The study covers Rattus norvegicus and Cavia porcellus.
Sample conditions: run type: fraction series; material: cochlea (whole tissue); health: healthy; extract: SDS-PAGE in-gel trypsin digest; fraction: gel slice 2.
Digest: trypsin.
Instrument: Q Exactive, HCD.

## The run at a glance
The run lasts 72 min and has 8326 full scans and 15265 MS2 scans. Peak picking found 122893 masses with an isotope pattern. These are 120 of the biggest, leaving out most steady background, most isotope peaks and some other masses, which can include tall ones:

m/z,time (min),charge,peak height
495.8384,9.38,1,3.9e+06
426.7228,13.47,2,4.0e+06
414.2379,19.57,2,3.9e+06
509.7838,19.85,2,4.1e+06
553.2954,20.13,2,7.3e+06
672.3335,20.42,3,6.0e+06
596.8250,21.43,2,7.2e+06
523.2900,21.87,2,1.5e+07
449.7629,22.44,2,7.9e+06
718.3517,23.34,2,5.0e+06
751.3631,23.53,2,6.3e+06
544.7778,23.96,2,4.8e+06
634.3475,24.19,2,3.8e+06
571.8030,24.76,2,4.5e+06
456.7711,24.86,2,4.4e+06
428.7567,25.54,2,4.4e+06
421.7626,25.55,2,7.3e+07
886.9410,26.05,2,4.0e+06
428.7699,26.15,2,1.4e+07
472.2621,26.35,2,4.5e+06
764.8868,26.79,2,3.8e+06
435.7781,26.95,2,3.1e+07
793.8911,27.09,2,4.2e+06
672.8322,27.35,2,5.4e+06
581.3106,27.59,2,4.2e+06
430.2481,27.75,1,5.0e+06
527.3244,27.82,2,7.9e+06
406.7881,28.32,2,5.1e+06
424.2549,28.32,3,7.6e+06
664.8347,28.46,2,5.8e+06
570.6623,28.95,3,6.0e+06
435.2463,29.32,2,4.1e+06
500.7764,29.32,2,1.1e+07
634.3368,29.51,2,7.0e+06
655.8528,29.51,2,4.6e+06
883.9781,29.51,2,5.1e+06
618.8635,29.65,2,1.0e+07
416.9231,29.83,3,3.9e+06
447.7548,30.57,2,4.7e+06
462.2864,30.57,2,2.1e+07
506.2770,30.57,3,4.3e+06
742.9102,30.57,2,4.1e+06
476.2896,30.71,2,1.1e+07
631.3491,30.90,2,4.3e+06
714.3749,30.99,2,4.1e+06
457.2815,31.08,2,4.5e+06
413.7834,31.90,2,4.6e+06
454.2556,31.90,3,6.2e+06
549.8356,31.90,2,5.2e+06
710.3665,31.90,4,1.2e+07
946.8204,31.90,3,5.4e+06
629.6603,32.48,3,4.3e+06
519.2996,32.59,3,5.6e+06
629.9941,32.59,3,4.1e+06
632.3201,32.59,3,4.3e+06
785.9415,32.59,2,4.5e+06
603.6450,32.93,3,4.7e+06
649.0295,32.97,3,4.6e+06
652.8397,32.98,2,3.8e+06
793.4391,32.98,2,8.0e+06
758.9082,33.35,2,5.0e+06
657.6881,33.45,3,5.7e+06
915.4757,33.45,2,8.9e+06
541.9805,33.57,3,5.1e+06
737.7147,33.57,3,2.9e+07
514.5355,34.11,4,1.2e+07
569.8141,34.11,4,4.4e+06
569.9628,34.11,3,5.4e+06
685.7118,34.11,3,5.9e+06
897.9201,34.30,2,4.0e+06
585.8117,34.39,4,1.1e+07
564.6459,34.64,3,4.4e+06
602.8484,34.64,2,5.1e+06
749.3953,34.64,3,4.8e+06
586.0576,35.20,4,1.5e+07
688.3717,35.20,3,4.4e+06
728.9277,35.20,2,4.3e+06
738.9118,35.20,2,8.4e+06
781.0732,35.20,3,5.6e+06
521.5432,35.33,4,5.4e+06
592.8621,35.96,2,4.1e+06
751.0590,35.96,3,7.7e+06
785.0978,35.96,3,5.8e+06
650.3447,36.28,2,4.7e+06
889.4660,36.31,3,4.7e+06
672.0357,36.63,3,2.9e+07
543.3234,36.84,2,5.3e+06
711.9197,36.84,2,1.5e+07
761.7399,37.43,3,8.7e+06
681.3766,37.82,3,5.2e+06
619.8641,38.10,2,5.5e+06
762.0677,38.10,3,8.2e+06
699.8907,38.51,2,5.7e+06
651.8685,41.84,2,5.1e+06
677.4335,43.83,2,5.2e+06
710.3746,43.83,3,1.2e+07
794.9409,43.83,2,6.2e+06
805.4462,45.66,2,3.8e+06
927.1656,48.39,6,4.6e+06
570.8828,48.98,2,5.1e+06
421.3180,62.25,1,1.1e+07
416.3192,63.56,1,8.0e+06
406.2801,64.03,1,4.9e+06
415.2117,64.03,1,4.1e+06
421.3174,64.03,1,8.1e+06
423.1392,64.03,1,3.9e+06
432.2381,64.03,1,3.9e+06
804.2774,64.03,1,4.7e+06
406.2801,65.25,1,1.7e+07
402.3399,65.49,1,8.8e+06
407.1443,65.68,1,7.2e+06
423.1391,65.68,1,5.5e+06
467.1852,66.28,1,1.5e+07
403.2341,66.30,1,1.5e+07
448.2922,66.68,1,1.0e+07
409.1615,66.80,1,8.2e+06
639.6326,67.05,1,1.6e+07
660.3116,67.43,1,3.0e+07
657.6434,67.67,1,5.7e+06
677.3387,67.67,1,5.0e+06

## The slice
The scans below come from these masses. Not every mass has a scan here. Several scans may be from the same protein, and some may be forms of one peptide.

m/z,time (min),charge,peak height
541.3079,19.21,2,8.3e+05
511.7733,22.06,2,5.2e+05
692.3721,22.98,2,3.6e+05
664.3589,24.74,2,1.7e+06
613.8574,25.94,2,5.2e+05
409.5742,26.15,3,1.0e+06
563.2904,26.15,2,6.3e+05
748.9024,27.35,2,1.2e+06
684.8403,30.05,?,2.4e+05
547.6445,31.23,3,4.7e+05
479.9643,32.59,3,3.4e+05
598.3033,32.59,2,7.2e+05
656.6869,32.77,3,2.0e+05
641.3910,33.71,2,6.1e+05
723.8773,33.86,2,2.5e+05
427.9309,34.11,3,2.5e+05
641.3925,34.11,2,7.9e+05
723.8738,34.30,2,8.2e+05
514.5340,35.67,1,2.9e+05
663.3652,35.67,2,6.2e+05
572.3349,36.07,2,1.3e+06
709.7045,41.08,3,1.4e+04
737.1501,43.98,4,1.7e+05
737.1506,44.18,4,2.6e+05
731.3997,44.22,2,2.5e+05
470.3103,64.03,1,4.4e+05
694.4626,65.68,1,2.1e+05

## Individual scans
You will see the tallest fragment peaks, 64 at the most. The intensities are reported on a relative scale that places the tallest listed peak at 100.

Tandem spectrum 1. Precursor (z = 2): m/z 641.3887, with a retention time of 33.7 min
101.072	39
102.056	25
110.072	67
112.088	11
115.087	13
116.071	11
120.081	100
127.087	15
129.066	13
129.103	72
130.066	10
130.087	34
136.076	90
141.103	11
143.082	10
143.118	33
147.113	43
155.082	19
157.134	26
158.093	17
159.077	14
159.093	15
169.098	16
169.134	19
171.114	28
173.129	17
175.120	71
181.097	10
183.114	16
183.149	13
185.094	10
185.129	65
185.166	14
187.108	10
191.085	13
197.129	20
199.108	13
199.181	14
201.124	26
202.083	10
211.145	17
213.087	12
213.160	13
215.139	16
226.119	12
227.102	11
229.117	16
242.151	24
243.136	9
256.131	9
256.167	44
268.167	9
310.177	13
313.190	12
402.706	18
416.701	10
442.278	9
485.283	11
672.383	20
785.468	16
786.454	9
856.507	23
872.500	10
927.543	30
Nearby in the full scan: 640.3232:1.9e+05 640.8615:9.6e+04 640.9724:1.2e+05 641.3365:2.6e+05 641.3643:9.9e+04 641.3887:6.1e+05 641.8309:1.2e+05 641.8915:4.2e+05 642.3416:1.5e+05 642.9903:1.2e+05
Call: LAAVAAINAAIQR
Probability: 99%
Annotation:
  101.072 imm. Q
  112.088 imm. R-NH3
  157.134 a2
  158.093 y1-NH3
  175.120 y1
  185.129 b2
  242.151 int AAV
  256.167 b3
  313.190 int AIQ
  672.383 y6
  785.468 y7
  856.507 y8
  927.543 y9

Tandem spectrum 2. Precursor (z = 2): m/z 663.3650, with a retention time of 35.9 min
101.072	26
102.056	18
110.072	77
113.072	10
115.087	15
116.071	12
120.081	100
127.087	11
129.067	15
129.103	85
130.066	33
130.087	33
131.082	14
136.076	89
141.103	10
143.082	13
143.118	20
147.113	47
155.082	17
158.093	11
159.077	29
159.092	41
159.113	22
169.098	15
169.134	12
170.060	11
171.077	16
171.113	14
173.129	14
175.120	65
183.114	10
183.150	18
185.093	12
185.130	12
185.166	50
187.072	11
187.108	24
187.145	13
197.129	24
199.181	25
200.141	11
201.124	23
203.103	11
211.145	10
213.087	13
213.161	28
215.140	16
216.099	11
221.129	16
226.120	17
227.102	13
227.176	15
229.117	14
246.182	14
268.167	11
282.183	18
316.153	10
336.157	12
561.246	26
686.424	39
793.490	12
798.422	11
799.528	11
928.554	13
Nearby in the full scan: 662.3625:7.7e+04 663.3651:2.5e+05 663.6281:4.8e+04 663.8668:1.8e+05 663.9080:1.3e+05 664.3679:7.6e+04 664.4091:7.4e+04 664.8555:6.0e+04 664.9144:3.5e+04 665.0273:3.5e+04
Call: ASSTWLTAYVVK
Probability: 90%
Annotation:
  129.103 y1-H2O
  130.087 y1-NH3
  131.082 a2
  136.076 imm. Y
  147.113 y1
  159.077 b2
  159.092 imm. W
  246.182 y2
  793.490 y7

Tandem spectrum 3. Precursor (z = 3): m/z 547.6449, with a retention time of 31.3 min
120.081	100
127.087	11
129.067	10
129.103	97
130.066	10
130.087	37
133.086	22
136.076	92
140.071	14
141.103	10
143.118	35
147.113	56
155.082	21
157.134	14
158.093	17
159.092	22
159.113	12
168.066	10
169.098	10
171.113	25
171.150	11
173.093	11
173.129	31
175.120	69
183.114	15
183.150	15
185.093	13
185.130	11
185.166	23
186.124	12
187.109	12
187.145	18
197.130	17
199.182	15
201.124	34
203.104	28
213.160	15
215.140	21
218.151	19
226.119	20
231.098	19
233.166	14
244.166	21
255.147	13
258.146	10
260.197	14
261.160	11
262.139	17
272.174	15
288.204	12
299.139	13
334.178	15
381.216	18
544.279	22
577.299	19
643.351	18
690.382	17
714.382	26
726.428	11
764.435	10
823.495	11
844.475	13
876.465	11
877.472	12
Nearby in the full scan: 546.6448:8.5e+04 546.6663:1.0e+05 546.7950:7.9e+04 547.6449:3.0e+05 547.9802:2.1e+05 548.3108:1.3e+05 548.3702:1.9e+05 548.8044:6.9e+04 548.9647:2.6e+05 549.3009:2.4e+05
Call: GKGQGTLSVVAVYYAK
Probability: 90%
Annotation:
  129.103 y1-H2O
  130.087 y1-NH3
  136.076 imm. Y
  147.113 y1
  169.098 b2-NH3
  186.124 b2
  201.124 y2-NH3
  218.151 y2
  226.119 b3-NH3
  334.178 int AVY
  381.216 y3
  544.279 y4
  643.351 y5
  714.382 y6

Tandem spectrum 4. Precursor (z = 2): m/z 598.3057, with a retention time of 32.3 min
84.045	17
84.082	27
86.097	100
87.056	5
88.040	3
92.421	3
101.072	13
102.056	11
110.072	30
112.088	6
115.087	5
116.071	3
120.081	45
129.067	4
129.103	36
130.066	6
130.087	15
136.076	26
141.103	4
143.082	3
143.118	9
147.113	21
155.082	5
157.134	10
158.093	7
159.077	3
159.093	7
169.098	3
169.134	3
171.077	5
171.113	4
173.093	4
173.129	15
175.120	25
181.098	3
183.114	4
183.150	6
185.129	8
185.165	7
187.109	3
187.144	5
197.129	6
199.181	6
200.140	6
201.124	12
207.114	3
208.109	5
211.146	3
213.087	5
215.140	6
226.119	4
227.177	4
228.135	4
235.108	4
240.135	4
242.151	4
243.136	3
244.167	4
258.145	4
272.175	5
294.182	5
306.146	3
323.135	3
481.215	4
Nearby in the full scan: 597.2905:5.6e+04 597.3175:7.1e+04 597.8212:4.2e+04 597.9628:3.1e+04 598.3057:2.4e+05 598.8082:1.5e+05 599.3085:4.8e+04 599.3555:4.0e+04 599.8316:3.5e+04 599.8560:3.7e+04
Call: not identified

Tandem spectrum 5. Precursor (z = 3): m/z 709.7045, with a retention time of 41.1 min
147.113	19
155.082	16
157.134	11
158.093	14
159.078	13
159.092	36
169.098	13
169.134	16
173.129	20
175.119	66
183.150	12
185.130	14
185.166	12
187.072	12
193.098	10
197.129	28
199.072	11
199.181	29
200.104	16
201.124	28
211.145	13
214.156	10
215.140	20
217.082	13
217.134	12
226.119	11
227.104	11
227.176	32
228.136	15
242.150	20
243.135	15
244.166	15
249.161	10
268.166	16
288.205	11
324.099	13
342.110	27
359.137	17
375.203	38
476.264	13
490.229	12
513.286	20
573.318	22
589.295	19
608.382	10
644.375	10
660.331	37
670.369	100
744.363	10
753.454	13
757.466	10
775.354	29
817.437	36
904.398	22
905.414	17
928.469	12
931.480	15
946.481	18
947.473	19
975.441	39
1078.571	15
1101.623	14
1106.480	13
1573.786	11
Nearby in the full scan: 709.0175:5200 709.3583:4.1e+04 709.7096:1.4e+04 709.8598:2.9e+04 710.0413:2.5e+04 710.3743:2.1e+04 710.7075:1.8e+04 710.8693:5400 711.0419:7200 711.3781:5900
Call: ILLQGTPVAQMAEDAVDAER
Probability: 99%
Annotation:
  158.093 y1-NH3
  175.119 y1
  199.181 a2
  227.176 b2
  268.166 int PVA
  375.203 y3
  490.229 y4
  589.295 y5
  608.382 b6-H2O
  660.331 y6
  775.354 y7
  904.398 y8
  975.441 y9
  1106.480 y10

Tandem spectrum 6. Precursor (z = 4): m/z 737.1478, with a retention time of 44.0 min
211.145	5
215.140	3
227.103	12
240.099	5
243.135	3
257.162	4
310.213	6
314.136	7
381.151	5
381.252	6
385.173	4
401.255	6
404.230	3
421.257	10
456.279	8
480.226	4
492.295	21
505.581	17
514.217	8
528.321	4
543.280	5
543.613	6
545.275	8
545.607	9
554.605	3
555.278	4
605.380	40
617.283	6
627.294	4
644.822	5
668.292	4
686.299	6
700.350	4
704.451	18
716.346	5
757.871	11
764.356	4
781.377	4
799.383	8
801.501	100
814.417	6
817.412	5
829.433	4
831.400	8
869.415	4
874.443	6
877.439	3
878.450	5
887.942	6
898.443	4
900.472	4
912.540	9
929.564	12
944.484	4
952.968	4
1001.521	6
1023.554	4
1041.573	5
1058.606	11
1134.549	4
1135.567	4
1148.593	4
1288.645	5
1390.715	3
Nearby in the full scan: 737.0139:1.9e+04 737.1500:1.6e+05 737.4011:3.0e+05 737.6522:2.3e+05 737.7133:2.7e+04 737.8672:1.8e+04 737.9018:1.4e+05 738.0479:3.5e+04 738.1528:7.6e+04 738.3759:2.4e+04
Call: IPESAETALVHVGHADFLEQPVLAFVR
Probability: 99%
Annotation:
  211.145 b2
  215.140 int LE-CO
  227.103 int PE
  243.135 int LE
  257.162 y2-NH3
  310.213 int PVL
  314.136 int PES
  381.151 int GHAD
  381.252 int PVLA
  385.173 int PESA
  401.255 y7^2+
  404.230 y3-NH3
  421.257 y3
  492.295 y4
  514.217 int PESAE
  528.321 int PVLAF
  543.280 b16^3+
  543.613 b16^3+ iso1
  605.380 y5
  627.294 b6
  704.451 y6
  781.377 b8-H2O
  799.383 b8
  801.501 y7
  814.417 b16^2+
  887.942 b17^2+
  912.540 y8-NH3
  929.564 y8
  944.484 b18^2+
  1041.573 y9-NH3
  1058.606 y9
  1148.593 b11

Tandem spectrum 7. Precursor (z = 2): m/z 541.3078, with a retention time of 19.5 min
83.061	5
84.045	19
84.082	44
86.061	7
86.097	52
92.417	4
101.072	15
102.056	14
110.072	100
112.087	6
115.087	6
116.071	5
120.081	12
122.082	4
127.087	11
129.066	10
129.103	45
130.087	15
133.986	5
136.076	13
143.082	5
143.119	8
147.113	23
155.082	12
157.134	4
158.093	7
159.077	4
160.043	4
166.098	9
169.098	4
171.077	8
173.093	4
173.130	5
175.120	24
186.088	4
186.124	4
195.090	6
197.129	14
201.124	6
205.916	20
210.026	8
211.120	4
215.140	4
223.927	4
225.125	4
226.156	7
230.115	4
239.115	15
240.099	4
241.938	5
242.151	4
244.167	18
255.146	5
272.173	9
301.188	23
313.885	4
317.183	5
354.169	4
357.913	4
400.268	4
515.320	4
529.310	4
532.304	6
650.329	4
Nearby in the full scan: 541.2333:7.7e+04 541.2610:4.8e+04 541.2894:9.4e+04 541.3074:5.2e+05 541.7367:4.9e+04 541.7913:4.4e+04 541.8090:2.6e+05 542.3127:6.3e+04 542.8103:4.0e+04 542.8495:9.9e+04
Call: HTQTVTIGPK
Probability: 99%
Annotation:
  84.045 imm. Q-NH3
  84.082 imm. K-NH3
  86.097 imm. L/I
  101.072 imm. Q
  110.072 imm. H
  129.103 y1-H2O
  130.087 y1-NH3
  147.113 y1
  211.120 a2
  226.156 y2-H2O
  239.115 b2
  244.167 y2
  301.188 y3
  515.320 y5
  532.304 precursor-H2O^2+
  650.329 b6-H2O

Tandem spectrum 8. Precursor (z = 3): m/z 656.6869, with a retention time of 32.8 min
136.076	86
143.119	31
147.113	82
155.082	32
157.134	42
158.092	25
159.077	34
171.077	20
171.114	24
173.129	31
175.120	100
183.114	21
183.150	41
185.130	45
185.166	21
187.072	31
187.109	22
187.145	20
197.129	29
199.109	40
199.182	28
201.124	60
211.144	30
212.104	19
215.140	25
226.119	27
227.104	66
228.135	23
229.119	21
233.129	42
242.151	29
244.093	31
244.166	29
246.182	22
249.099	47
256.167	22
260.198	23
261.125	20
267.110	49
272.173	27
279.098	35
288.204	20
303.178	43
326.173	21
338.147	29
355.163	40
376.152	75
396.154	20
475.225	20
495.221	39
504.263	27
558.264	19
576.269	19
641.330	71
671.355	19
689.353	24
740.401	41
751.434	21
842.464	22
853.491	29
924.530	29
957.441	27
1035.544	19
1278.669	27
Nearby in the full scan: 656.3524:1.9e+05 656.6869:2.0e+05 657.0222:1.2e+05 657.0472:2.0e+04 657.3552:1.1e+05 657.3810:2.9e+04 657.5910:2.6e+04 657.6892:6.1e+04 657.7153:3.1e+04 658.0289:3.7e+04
Call: LPYDVTPEQALVHEEVK isolated at M+1
Probability: 99%
Annotation:
  136.076 imm. Y
  147.113 y1
  183.150 a2
  211.144 b2
  246.182 y2
  355.163 int PEQ
  376.152 int PYD
  396.154 int HEE
  495.221 int VHEE
  504.263 y4
  576.269 int PYDVT
  641.330 y5
  689.353 b6
  740.401 y6
  853.491 y7
  924.530 y8
  1035.544 y9-NH3
  1278.669 y11

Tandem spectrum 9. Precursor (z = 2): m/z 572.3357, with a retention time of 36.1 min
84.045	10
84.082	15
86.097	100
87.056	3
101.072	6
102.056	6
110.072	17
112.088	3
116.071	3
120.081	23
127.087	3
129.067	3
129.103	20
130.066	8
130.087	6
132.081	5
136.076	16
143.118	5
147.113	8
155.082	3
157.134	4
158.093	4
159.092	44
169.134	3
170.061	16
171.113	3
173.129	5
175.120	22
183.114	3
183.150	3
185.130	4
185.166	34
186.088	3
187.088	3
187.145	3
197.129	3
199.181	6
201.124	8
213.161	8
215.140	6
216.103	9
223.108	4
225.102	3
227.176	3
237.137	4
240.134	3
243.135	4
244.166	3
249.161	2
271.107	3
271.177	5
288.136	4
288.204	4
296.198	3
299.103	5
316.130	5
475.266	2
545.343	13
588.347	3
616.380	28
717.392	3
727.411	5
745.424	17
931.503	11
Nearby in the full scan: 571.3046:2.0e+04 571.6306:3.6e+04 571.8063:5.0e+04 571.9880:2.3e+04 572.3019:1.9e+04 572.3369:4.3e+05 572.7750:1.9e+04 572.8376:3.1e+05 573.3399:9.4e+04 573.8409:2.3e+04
Call: LVWEAGSLLR
Probability: 99%
Annotation:
  84.045 imm. E-H2O
  86.097 imm. L/I
  101.072 int AG-CO
  102.056 imm. E
  112.088 imm. R-NH3
  129.067 int AG
  158.093 y1-NH3
  159.092 imm. W
  173.129 int SL-CO
  175.120 y1
  183.114 int SL-H2O
  185.166 a2
  199.181 int LL-CO
  201.124 int SL
  213.161 b2
  227.176 int LL
  271.177 y2-NH3
  288.136 int WE-CO
  288.204 y2
  316.130 int WE
  545.343 y5
  616.380 y6
  727.411 y7-H2O
  745.424 y7
  931.503 y8

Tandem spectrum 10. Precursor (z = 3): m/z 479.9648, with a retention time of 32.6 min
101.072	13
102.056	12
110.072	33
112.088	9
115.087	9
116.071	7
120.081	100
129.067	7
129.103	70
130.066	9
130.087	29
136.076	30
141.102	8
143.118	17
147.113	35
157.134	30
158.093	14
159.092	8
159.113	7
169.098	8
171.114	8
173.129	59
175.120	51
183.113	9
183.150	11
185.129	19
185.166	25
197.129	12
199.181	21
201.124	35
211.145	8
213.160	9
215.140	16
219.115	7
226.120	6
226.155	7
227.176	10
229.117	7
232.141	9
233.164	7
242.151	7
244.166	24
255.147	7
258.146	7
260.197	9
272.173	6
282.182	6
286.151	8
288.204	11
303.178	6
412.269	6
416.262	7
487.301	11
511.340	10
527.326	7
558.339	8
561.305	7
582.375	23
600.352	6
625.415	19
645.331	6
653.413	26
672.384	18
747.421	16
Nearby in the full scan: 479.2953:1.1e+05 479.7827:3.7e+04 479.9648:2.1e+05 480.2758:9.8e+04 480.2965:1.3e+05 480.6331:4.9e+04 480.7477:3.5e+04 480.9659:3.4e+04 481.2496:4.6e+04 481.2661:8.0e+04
Relative to scan 1, this peptide measures about 156.11 Da heavier. The peaks in common include that scan's y1 and y6. Shifted by that mass: that scan's b3 to 412.269 (b4 here).
Call: RLAAVAAINAAIQR
Probability: 99%
Annotation:
  101.072 imm. Q
  112.088 imm. R-NH3
  158.093 y1-NH3
  175.120 y1
  286.151 y2-NH3
  303.178 y2
  412.269 b4
  416.262 y3
  487.301 y4
  511.340 b5
  558.339 y5
  582.375 b6
  625.415 a7
  653.413 b7
  672.384 y6

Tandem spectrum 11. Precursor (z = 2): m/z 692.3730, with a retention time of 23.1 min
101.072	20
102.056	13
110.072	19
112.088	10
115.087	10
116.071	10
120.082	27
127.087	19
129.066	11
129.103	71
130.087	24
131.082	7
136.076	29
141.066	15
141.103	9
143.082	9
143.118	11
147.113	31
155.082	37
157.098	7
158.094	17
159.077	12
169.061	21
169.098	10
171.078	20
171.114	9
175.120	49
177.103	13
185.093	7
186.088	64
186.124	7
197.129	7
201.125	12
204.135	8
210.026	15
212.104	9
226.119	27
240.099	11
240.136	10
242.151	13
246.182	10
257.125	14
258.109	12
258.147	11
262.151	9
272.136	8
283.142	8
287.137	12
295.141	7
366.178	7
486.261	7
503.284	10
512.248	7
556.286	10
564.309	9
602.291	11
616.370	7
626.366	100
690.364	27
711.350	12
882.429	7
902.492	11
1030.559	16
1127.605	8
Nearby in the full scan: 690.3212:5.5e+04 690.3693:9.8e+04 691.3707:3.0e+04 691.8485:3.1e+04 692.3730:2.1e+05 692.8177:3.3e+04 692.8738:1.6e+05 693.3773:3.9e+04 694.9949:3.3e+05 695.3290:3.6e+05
Call: ANAPGASAQIQEVK
Probability: 99%
Annotation:
  101.072 imm. Q
  102.056 imm. E
  129.103 y1-H2O
  130.087 y1-NH3
  147.113 y1
  158.094 a2
  169.061 b2-NH3
  186.088 b2
  226.119 int APG
  240.099 b3-NH3
  246.182 y2
  257.125 b3
  283.142 int NAP
  287.137 int SAQ
  486.261 y4-NH3
  503.284 y4
  512.248 int PGASAQ
  564.309 y11^2+
  616.370 y5
  902.492 y8
  1030.559 y10
  1127.605 y11

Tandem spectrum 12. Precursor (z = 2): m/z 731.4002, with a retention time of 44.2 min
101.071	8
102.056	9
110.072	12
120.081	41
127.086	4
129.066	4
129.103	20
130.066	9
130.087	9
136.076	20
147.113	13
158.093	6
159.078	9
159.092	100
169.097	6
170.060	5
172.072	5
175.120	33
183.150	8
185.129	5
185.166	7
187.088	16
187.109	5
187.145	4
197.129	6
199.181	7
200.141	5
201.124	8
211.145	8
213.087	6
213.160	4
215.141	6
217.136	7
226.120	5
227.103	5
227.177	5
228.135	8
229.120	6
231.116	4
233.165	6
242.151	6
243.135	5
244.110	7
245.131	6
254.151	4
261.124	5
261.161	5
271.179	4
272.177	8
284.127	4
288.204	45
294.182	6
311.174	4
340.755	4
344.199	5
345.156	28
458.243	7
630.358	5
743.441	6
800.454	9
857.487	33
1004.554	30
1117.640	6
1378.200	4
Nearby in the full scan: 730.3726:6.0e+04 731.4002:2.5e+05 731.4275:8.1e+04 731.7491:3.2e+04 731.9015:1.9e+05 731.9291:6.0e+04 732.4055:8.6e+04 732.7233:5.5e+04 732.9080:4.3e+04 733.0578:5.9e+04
Call: TGWLFGGLVQDIR
Probability: 99%
Annotation:
  101.071 imm. Q
  120.081 imm. F
  158.093 y1-NH3
  159.078 b2
  159.092 imm. W
  175.120 y1
  185.166 int LV-CO
  200.141 int VQ-CO
  201.124 int DI-CO
  213.160 int LV
  228.135 int VQ
  229.120 int DI
  233.165 int LF-CO
  244.110 int GW
  261.161 int LF
  271.179 y2-NH3
  288.204 y2
  345.156 b3
  458.243 b4
  630.358 y5
  743.441 y6
  857.487 y8
  1004.554 y9
  1117.640 y10

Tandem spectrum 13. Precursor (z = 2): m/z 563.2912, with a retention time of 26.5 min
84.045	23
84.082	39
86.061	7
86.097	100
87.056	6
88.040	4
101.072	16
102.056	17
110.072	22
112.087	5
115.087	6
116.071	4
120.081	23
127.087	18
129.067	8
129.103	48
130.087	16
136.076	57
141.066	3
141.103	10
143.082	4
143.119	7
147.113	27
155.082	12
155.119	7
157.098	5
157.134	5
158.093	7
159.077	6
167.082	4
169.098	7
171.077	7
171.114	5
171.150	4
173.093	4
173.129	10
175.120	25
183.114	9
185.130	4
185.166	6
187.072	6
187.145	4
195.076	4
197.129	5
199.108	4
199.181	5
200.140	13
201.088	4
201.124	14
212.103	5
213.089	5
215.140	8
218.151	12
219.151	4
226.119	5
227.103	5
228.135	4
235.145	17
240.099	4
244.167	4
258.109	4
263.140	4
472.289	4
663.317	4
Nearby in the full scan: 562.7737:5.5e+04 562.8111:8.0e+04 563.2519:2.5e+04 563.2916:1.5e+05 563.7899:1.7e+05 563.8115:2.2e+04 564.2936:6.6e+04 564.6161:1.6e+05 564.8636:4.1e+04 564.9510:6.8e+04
Call: not identified

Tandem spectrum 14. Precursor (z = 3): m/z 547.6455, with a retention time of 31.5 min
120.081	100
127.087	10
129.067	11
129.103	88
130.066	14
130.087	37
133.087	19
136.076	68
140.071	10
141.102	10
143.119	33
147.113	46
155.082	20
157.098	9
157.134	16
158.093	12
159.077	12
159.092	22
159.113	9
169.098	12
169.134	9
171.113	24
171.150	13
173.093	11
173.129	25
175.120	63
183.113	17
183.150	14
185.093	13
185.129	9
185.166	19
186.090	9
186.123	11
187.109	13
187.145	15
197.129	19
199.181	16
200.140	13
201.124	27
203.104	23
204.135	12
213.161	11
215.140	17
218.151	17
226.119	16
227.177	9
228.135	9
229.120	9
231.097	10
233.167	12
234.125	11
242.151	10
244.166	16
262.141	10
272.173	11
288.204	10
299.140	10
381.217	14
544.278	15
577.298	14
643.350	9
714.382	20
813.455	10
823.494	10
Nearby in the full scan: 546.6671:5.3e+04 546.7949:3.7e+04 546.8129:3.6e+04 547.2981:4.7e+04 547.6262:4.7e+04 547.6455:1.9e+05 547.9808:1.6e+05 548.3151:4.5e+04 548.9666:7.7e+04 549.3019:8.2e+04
The same precursor as scan 3 and at about the same time. Shared peaks include that scan's b2, y1, y2, y3, y4, y5 and y6.
Call: GKGQGTLSVVAVYYAK
Probability: 99%
Annotation:
  129.103 y1-H2O
  130.087 y1-NH3
  136.076 imm. Y
  147.113 y1
  169.098 b2-NH3
  186.123 b2
  200.140 y2-H2O
  201.124 y2-NH3
  218.151 y2
  226.119 b3-NH3
  381.217 y3
  544.278 y4
  643.350 y5
  714.382 y6
  813.455 y7

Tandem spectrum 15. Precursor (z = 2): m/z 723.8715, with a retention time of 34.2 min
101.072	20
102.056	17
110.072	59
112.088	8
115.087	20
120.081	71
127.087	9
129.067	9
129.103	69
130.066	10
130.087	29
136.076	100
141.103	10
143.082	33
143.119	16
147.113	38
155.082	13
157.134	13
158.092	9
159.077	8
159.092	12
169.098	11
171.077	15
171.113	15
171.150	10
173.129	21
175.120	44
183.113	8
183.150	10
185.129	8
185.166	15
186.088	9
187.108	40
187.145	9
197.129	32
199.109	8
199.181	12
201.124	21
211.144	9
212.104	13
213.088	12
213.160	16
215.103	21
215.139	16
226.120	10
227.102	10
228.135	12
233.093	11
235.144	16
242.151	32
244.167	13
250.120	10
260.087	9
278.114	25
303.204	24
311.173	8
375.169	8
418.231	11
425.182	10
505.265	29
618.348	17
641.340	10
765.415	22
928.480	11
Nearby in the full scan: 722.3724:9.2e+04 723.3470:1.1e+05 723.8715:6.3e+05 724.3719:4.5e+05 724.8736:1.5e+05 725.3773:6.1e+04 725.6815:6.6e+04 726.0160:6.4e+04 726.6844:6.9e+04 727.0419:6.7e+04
Call: AAVYNYFISDGVK
Probability: 99%
Annotation:
  115.087 a2
  120.081 imm. F
  129.103 y1-H2O
  130.087 y1-NH3
  136.076 imm. Y
  143.082 b2
  147.113 y1
  242.151 b3
  260.087 int SDG
  303.204 y3
  418.231 y4
  425.182 int NYF
  505.265 y5
  618.348 y6
  765.415 y7
  928.480 y8

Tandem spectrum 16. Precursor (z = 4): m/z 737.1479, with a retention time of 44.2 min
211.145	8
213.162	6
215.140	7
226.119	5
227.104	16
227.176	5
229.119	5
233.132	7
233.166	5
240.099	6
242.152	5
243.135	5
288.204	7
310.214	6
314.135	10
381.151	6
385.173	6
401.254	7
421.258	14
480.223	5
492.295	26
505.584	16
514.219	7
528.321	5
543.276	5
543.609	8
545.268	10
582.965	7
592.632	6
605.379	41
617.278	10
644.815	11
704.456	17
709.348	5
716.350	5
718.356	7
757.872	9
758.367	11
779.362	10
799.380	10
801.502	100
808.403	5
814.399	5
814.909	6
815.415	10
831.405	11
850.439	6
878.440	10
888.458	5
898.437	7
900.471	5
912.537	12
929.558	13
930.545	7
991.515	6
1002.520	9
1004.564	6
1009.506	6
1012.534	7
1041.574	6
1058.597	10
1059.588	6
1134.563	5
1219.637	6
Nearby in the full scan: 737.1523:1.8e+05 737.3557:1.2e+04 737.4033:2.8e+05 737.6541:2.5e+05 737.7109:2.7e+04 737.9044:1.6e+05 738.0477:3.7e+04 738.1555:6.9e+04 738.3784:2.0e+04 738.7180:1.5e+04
Same precursor as scan 6 and at about the same time. Shared peaks include scan 6's b16^3+, y3, y4, y5, y7, y7^2+, y8 and y9.
Call: IPESAETALVHVGHADFLEQPVLAFVR
Probability: 90%
Annotation:
  211.145 b2
  213.162 int LV
  215.140 int LE-CO
  226.119 int QP
  227.104 int PE
  243.135 int LE
  310.214 int PVL
  314.135 int PES
  381.151 int GHAD
  385.173 int PESA
  401.254 y7^2+
  421.258 y3
  492.295 y4
  514.219 int PESAE
  528.321 int PVLAF
  543.276 b16^3+
  543.609 b16^3+ iso1
  605.379 y5
  799.380 b8
  801.502 y7
  912.537 y8-NH3
  929.558 y8
  1041.574 y9-NH3
  1058.597 y9

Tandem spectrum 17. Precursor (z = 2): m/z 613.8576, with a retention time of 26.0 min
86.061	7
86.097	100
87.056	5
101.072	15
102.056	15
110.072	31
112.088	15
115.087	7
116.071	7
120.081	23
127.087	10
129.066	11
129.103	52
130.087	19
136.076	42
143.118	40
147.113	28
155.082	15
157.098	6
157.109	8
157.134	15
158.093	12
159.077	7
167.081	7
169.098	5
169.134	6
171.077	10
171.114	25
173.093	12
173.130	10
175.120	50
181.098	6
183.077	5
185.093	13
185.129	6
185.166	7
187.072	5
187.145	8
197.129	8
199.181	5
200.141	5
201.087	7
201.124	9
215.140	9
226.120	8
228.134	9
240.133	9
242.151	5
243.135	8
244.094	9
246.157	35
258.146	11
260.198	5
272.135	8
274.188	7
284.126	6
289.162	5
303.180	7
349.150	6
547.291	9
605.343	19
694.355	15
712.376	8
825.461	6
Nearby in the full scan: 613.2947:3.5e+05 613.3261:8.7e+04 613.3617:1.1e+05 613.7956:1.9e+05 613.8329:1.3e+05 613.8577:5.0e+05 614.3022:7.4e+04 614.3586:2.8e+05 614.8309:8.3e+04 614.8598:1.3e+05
Call: RQEALNLINR
Probability: 90%
Annotation:
  86.097 imm. L/I
  87.056 imm. N
  101.072 imm. Q
  102.056 imm. E
  112.088 imm. R-NH3
  157.109 y1-H2O
  158.093 y1-NH3
  175.120 y1
  272.135 y2-NH3
  289.162 y2
  605.343 precursor-NH3^2+
  694.355 b6-H2O
  712.376 b6
  825.461 b7

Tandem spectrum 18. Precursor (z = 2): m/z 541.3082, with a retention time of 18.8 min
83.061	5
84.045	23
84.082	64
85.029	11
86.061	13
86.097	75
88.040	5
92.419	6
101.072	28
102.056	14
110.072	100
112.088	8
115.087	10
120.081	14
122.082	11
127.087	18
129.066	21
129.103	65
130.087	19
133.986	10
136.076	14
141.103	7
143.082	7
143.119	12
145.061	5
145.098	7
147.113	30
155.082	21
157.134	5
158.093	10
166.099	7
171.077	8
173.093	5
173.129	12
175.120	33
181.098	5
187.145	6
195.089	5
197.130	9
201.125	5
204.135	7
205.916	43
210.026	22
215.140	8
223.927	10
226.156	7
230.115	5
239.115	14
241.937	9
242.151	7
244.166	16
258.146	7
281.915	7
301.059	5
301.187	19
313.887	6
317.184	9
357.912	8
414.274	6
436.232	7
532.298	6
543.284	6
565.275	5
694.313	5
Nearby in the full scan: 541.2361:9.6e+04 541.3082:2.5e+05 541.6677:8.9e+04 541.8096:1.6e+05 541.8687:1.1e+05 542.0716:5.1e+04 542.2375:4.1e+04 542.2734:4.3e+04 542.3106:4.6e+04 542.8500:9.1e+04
Same precursor as scan 7. Recurring here: that scan's b2, y1, y2 and y3.
Call: HTQTVTIGPK
Probability: 99%
Annotation:
  84.045 imm. Q-NH3
  84.082 imm. K-NH3
  86.097 imm. L/I
  101.072 imm. Q
  110.072 imm. H
  129.103 y1-H2O
  130.087 y1-NH3
  147.113 y1
  226.156 y2-H2O
  239.115 b2
  244.166 y2
  301.187 y3
  414.274 y4
  532.298 precursor-H2O^2+

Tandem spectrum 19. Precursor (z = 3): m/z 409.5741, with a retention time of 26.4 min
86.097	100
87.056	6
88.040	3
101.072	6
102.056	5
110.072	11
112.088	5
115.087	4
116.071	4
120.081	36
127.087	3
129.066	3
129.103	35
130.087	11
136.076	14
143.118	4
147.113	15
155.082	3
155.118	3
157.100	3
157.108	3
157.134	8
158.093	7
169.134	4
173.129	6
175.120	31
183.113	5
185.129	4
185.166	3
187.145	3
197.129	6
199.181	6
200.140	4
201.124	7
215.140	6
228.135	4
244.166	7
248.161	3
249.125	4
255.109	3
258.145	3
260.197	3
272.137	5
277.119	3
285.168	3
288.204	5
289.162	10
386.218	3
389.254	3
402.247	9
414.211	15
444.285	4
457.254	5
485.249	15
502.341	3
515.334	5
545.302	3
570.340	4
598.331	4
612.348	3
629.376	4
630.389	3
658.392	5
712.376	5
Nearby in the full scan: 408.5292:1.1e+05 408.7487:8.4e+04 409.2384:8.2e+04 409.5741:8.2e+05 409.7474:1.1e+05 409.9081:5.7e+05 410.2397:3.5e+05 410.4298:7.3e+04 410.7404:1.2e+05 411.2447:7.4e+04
Same neutral mass as scan 17, at another charge and at about the same time. The peaks in common include scan 17's b6, y1 and y2.
Call: RQEALNLINR
Probability: 99%
Annotation:
  86.097 imm. L/I
  87.056 imm. N
  101.072 imm. Q
  102.056 imm. E
  112.088 imm. R-NH3
  157.108 y1-H2O
  157.134 int AL-CO
  158.093 y1-NH3
  175.120 y1
  185.129 int AL
  200.140 int LN-CO
  228.135 int LN
  272.137 y2-NH3
  285.168 b2
  289.162 y2
  386.218 a3
  402.247 y3
  414.211 b3
  457.254 a4
  485.249 b4
  515.334 y4
  570.340 a5
  598.331 b5
  612.348 y5-NH3
  629.376 y5
  712.376 b6

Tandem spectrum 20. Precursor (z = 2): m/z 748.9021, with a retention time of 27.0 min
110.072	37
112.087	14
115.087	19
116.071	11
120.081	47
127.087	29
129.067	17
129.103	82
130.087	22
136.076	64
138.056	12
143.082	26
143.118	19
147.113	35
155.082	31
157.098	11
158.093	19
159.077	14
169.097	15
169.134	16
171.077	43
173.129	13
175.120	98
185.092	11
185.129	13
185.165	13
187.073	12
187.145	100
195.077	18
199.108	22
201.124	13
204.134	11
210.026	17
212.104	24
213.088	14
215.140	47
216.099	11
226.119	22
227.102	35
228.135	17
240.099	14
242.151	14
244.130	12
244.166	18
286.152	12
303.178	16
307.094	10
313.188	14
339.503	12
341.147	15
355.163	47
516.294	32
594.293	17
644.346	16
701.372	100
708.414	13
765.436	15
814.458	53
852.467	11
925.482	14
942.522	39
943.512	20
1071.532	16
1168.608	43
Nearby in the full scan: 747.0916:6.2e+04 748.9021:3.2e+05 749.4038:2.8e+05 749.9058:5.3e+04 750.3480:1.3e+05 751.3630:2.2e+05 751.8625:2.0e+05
Call: TLNPEQLGQGGVQR
Probability: 99%
Annotation:
  112.087 imm. R-NH3
  158.093 y1-NH3
  175.120 y1
  187.145 a2
  215.140 b2
  286.152 y2-NH3
  303.178 y2
  341.147 int NPE
  355.163 int PEQ
  516.294 y5
  644.346 y6
  701.372 y7
  814.458 y8
  925.482 y9-NH3
  942.522 y9
  1168.608 y11

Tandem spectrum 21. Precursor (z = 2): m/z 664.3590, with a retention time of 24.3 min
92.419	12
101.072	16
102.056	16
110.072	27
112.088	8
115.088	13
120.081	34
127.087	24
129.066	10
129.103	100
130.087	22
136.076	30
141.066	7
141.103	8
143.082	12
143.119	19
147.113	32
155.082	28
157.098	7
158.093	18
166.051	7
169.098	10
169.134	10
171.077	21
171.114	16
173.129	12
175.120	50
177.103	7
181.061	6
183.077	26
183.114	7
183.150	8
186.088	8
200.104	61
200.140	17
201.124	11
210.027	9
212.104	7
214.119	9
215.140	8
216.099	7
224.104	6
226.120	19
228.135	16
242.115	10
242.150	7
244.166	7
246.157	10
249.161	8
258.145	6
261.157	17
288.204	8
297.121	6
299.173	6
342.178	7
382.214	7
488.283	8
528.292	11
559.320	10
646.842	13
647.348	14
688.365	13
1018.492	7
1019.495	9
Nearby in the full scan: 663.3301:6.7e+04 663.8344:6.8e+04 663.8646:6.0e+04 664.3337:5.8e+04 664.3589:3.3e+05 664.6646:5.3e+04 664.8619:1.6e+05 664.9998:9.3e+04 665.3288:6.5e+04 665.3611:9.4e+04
Call: AQVNNLEANINK
Probability: 99%
Annotation:
  101.072 imm. Q
  102.056 imm. E
  129.103 y1-H2O
  130.087 y1-NH3
  147.113 y1
  183.077 b2-NH3
  200.104 b2
  261.157 y2
  299.173 b3
  488.283 y4
  559.320 y5
  688.365 y6

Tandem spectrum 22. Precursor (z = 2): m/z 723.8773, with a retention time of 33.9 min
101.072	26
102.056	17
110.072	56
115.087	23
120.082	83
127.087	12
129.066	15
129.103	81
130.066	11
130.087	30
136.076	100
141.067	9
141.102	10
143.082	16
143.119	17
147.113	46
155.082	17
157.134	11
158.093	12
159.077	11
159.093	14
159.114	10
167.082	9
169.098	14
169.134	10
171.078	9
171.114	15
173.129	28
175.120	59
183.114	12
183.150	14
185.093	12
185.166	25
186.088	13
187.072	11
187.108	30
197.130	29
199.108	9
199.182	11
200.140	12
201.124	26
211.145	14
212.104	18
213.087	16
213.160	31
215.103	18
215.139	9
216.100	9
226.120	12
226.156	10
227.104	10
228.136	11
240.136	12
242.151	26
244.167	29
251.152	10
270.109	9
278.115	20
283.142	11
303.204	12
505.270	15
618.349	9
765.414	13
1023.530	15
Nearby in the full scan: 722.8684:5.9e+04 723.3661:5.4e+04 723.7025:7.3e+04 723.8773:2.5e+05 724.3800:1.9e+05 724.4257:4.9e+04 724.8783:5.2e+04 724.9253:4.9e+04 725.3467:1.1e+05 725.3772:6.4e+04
Same precursor as scan 15 and at about the same time. The peaks in common include scan 15's b2, b3, y1, y3, y6 and y7.
Call: AAVYNYFISDGVK
Probability: 99%
Annotation:
  115.087 a2
  120.082 imm. F
  129.103 y1-H2O
  130.087 y1-NH3
  136.076 imm. Y
  143.082 b2
  147.113 y1
  242.151 b3
  303.204 y3
  618.349 y6
  765.414 y7

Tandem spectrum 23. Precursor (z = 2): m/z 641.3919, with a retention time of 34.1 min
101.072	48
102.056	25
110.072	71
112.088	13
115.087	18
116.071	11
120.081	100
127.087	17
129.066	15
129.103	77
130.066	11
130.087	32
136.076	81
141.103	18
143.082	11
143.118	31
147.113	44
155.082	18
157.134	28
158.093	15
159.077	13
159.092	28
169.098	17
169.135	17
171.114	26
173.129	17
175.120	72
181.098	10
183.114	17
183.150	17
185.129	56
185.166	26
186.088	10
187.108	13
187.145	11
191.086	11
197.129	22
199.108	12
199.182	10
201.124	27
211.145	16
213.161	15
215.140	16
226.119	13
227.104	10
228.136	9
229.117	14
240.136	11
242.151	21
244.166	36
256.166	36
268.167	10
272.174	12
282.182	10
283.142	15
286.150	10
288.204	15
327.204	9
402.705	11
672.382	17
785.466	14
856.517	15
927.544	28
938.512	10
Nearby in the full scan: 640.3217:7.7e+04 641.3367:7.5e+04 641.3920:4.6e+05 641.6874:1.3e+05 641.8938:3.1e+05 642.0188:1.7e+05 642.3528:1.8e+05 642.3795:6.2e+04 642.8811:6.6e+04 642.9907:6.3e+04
The same precursor as scan 1 and at about the same time. Recurring here: scan 1's b2, b3, y1, y6, y7 and y9.
Call: LAAVAAINAAIQR
Probability: 99%
Annotation:
  101.072 imm. Q
  112.088 imm. R-NH3
  157.134 a2
  158.093 y1-NH3
  175.120 y1
  185.129 b2
  256.166 b3
  286.150 y2-NH3
  672.382 y6
  785.466 y7
  927.544 y9

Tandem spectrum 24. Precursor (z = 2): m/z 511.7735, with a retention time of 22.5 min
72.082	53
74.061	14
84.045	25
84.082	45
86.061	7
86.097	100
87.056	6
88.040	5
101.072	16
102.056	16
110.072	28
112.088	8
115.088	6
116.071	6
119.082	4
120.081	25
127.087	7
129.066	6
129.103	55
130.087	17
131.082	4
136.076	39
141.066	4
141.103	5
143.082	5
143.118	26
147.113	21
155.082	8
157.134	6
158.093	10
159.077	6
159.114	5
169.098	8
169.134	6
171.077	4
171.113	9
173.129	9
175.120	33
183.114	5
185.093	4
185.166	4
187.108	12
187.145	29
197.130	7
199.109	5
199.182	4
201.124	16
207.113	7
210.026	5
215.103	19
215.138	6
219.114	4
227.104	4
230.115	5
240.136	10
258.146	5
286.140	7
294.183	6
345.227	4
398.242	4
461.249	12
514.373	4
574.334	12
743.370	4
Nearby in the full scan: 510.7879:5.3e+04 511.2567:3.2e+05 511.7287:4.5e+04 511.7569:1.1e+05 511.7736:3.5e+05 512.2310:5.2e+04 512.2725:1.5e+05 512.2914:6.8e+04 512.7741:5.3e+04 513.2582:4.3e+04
Call: VDAYLAQSR
Probability: 99%
Annotation:
  72.082 imm. V
  84.045 imm. Q-NH3
  86.097 imm. L/I
  88.040 imm. D
  101.072 imm. Q
  112.088 imm. R-NH3
  136.076 imm. Y
  158.093 y1-NH3
  175.120 y1
  187.108 a2
  215.103 b2
  258.146 a3
  286.140 b3
  461.249 y4
  574.334 y5
  743.370 b7-H2O

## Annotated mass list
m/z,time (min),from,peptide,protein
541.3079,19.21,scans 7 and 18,HTQTVTIGPK,C3
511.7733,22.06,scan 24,VDAYLAQSR,SLC4A1
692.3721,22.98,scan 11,ANAPGASAQIQEVK,SLC4A1
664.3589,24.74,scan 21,AQVNNLEANINK,C3
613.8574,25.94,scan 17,RQEALNLINR,C3
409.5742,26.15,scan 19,RQEALNLINR,C3
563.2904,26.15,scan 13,unknown,-
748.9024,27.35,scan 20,TLNPEQLGQGGVQR,C3
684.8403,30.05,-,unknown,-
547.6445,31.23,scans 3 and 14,GKGQGTLSVVAVYYAK,C3
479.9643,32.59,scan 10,RLAAVAAINAAIQR,IQGAP1
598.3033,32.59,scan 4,unknown,-
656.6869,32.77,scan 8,LPYDVTPEQALVHEEVK isolated at M+1,IQGAP1
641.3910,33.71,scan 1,LAAVAAINAAIQR,IQGAP1
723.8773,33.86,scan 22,AAVYNYFISDGVK,C3
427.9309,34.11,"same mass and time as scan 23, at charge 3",LAAVAAINAAIQR,IQGAP1
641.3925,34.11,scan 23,LAAVAAINAAIQR,IQGAP1
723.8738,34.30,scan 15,AAVYNYFISDGVK,C3
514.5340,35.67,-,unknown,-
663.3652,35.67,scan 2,ASSTWLTAYVVK,C3
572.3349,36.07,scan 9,LVWEAGSLLR,C3
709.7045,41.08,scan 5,ILLQGTPVAQMAEDAVDAER,C3
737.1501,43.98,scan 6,IPESAETALVHVGHADFLEQPVLAFVR,SLC4A1
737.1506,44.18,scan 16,IPESAETALVHVGHADFLEQPVLAFVR,SLC4A1
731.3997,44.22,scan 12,TGWLFGGLVQDIR,SLC4A1
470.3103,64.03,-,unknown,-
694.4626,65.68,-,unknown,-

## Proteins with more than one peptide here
- Scans 1, 8, 10 and 23: 3 peptides of Ras GTPase-activating-like protein IQGAP1 (IQGAP1, H0VQ01, Cavia porcellus). These scans cover residues 378-391 and 1058-1074 of its 1603 residues.
- Scans 2, 3, 5, 7, 9, 14, 15, 17, 18, 19, 20, 21 and 22: 9 peptides of Complement C3 (C3, P12387, Cavia porcellus). These scans cover residues 887-896, 919-931, 951-964, 985-1004, 1047-1056, 1078-1089, 1165-1176, 1316-1325 and 1341-1356 of its 1666 residues.
- Scans 6, 11, 12, 16 and 24: 4 peptides of Anion exchange protein (SLC4A1, H0VZP5, Cavia porcellus). These scans cover residues 210-236, 286-294, 365-377 and 734-747 of its 901 residues.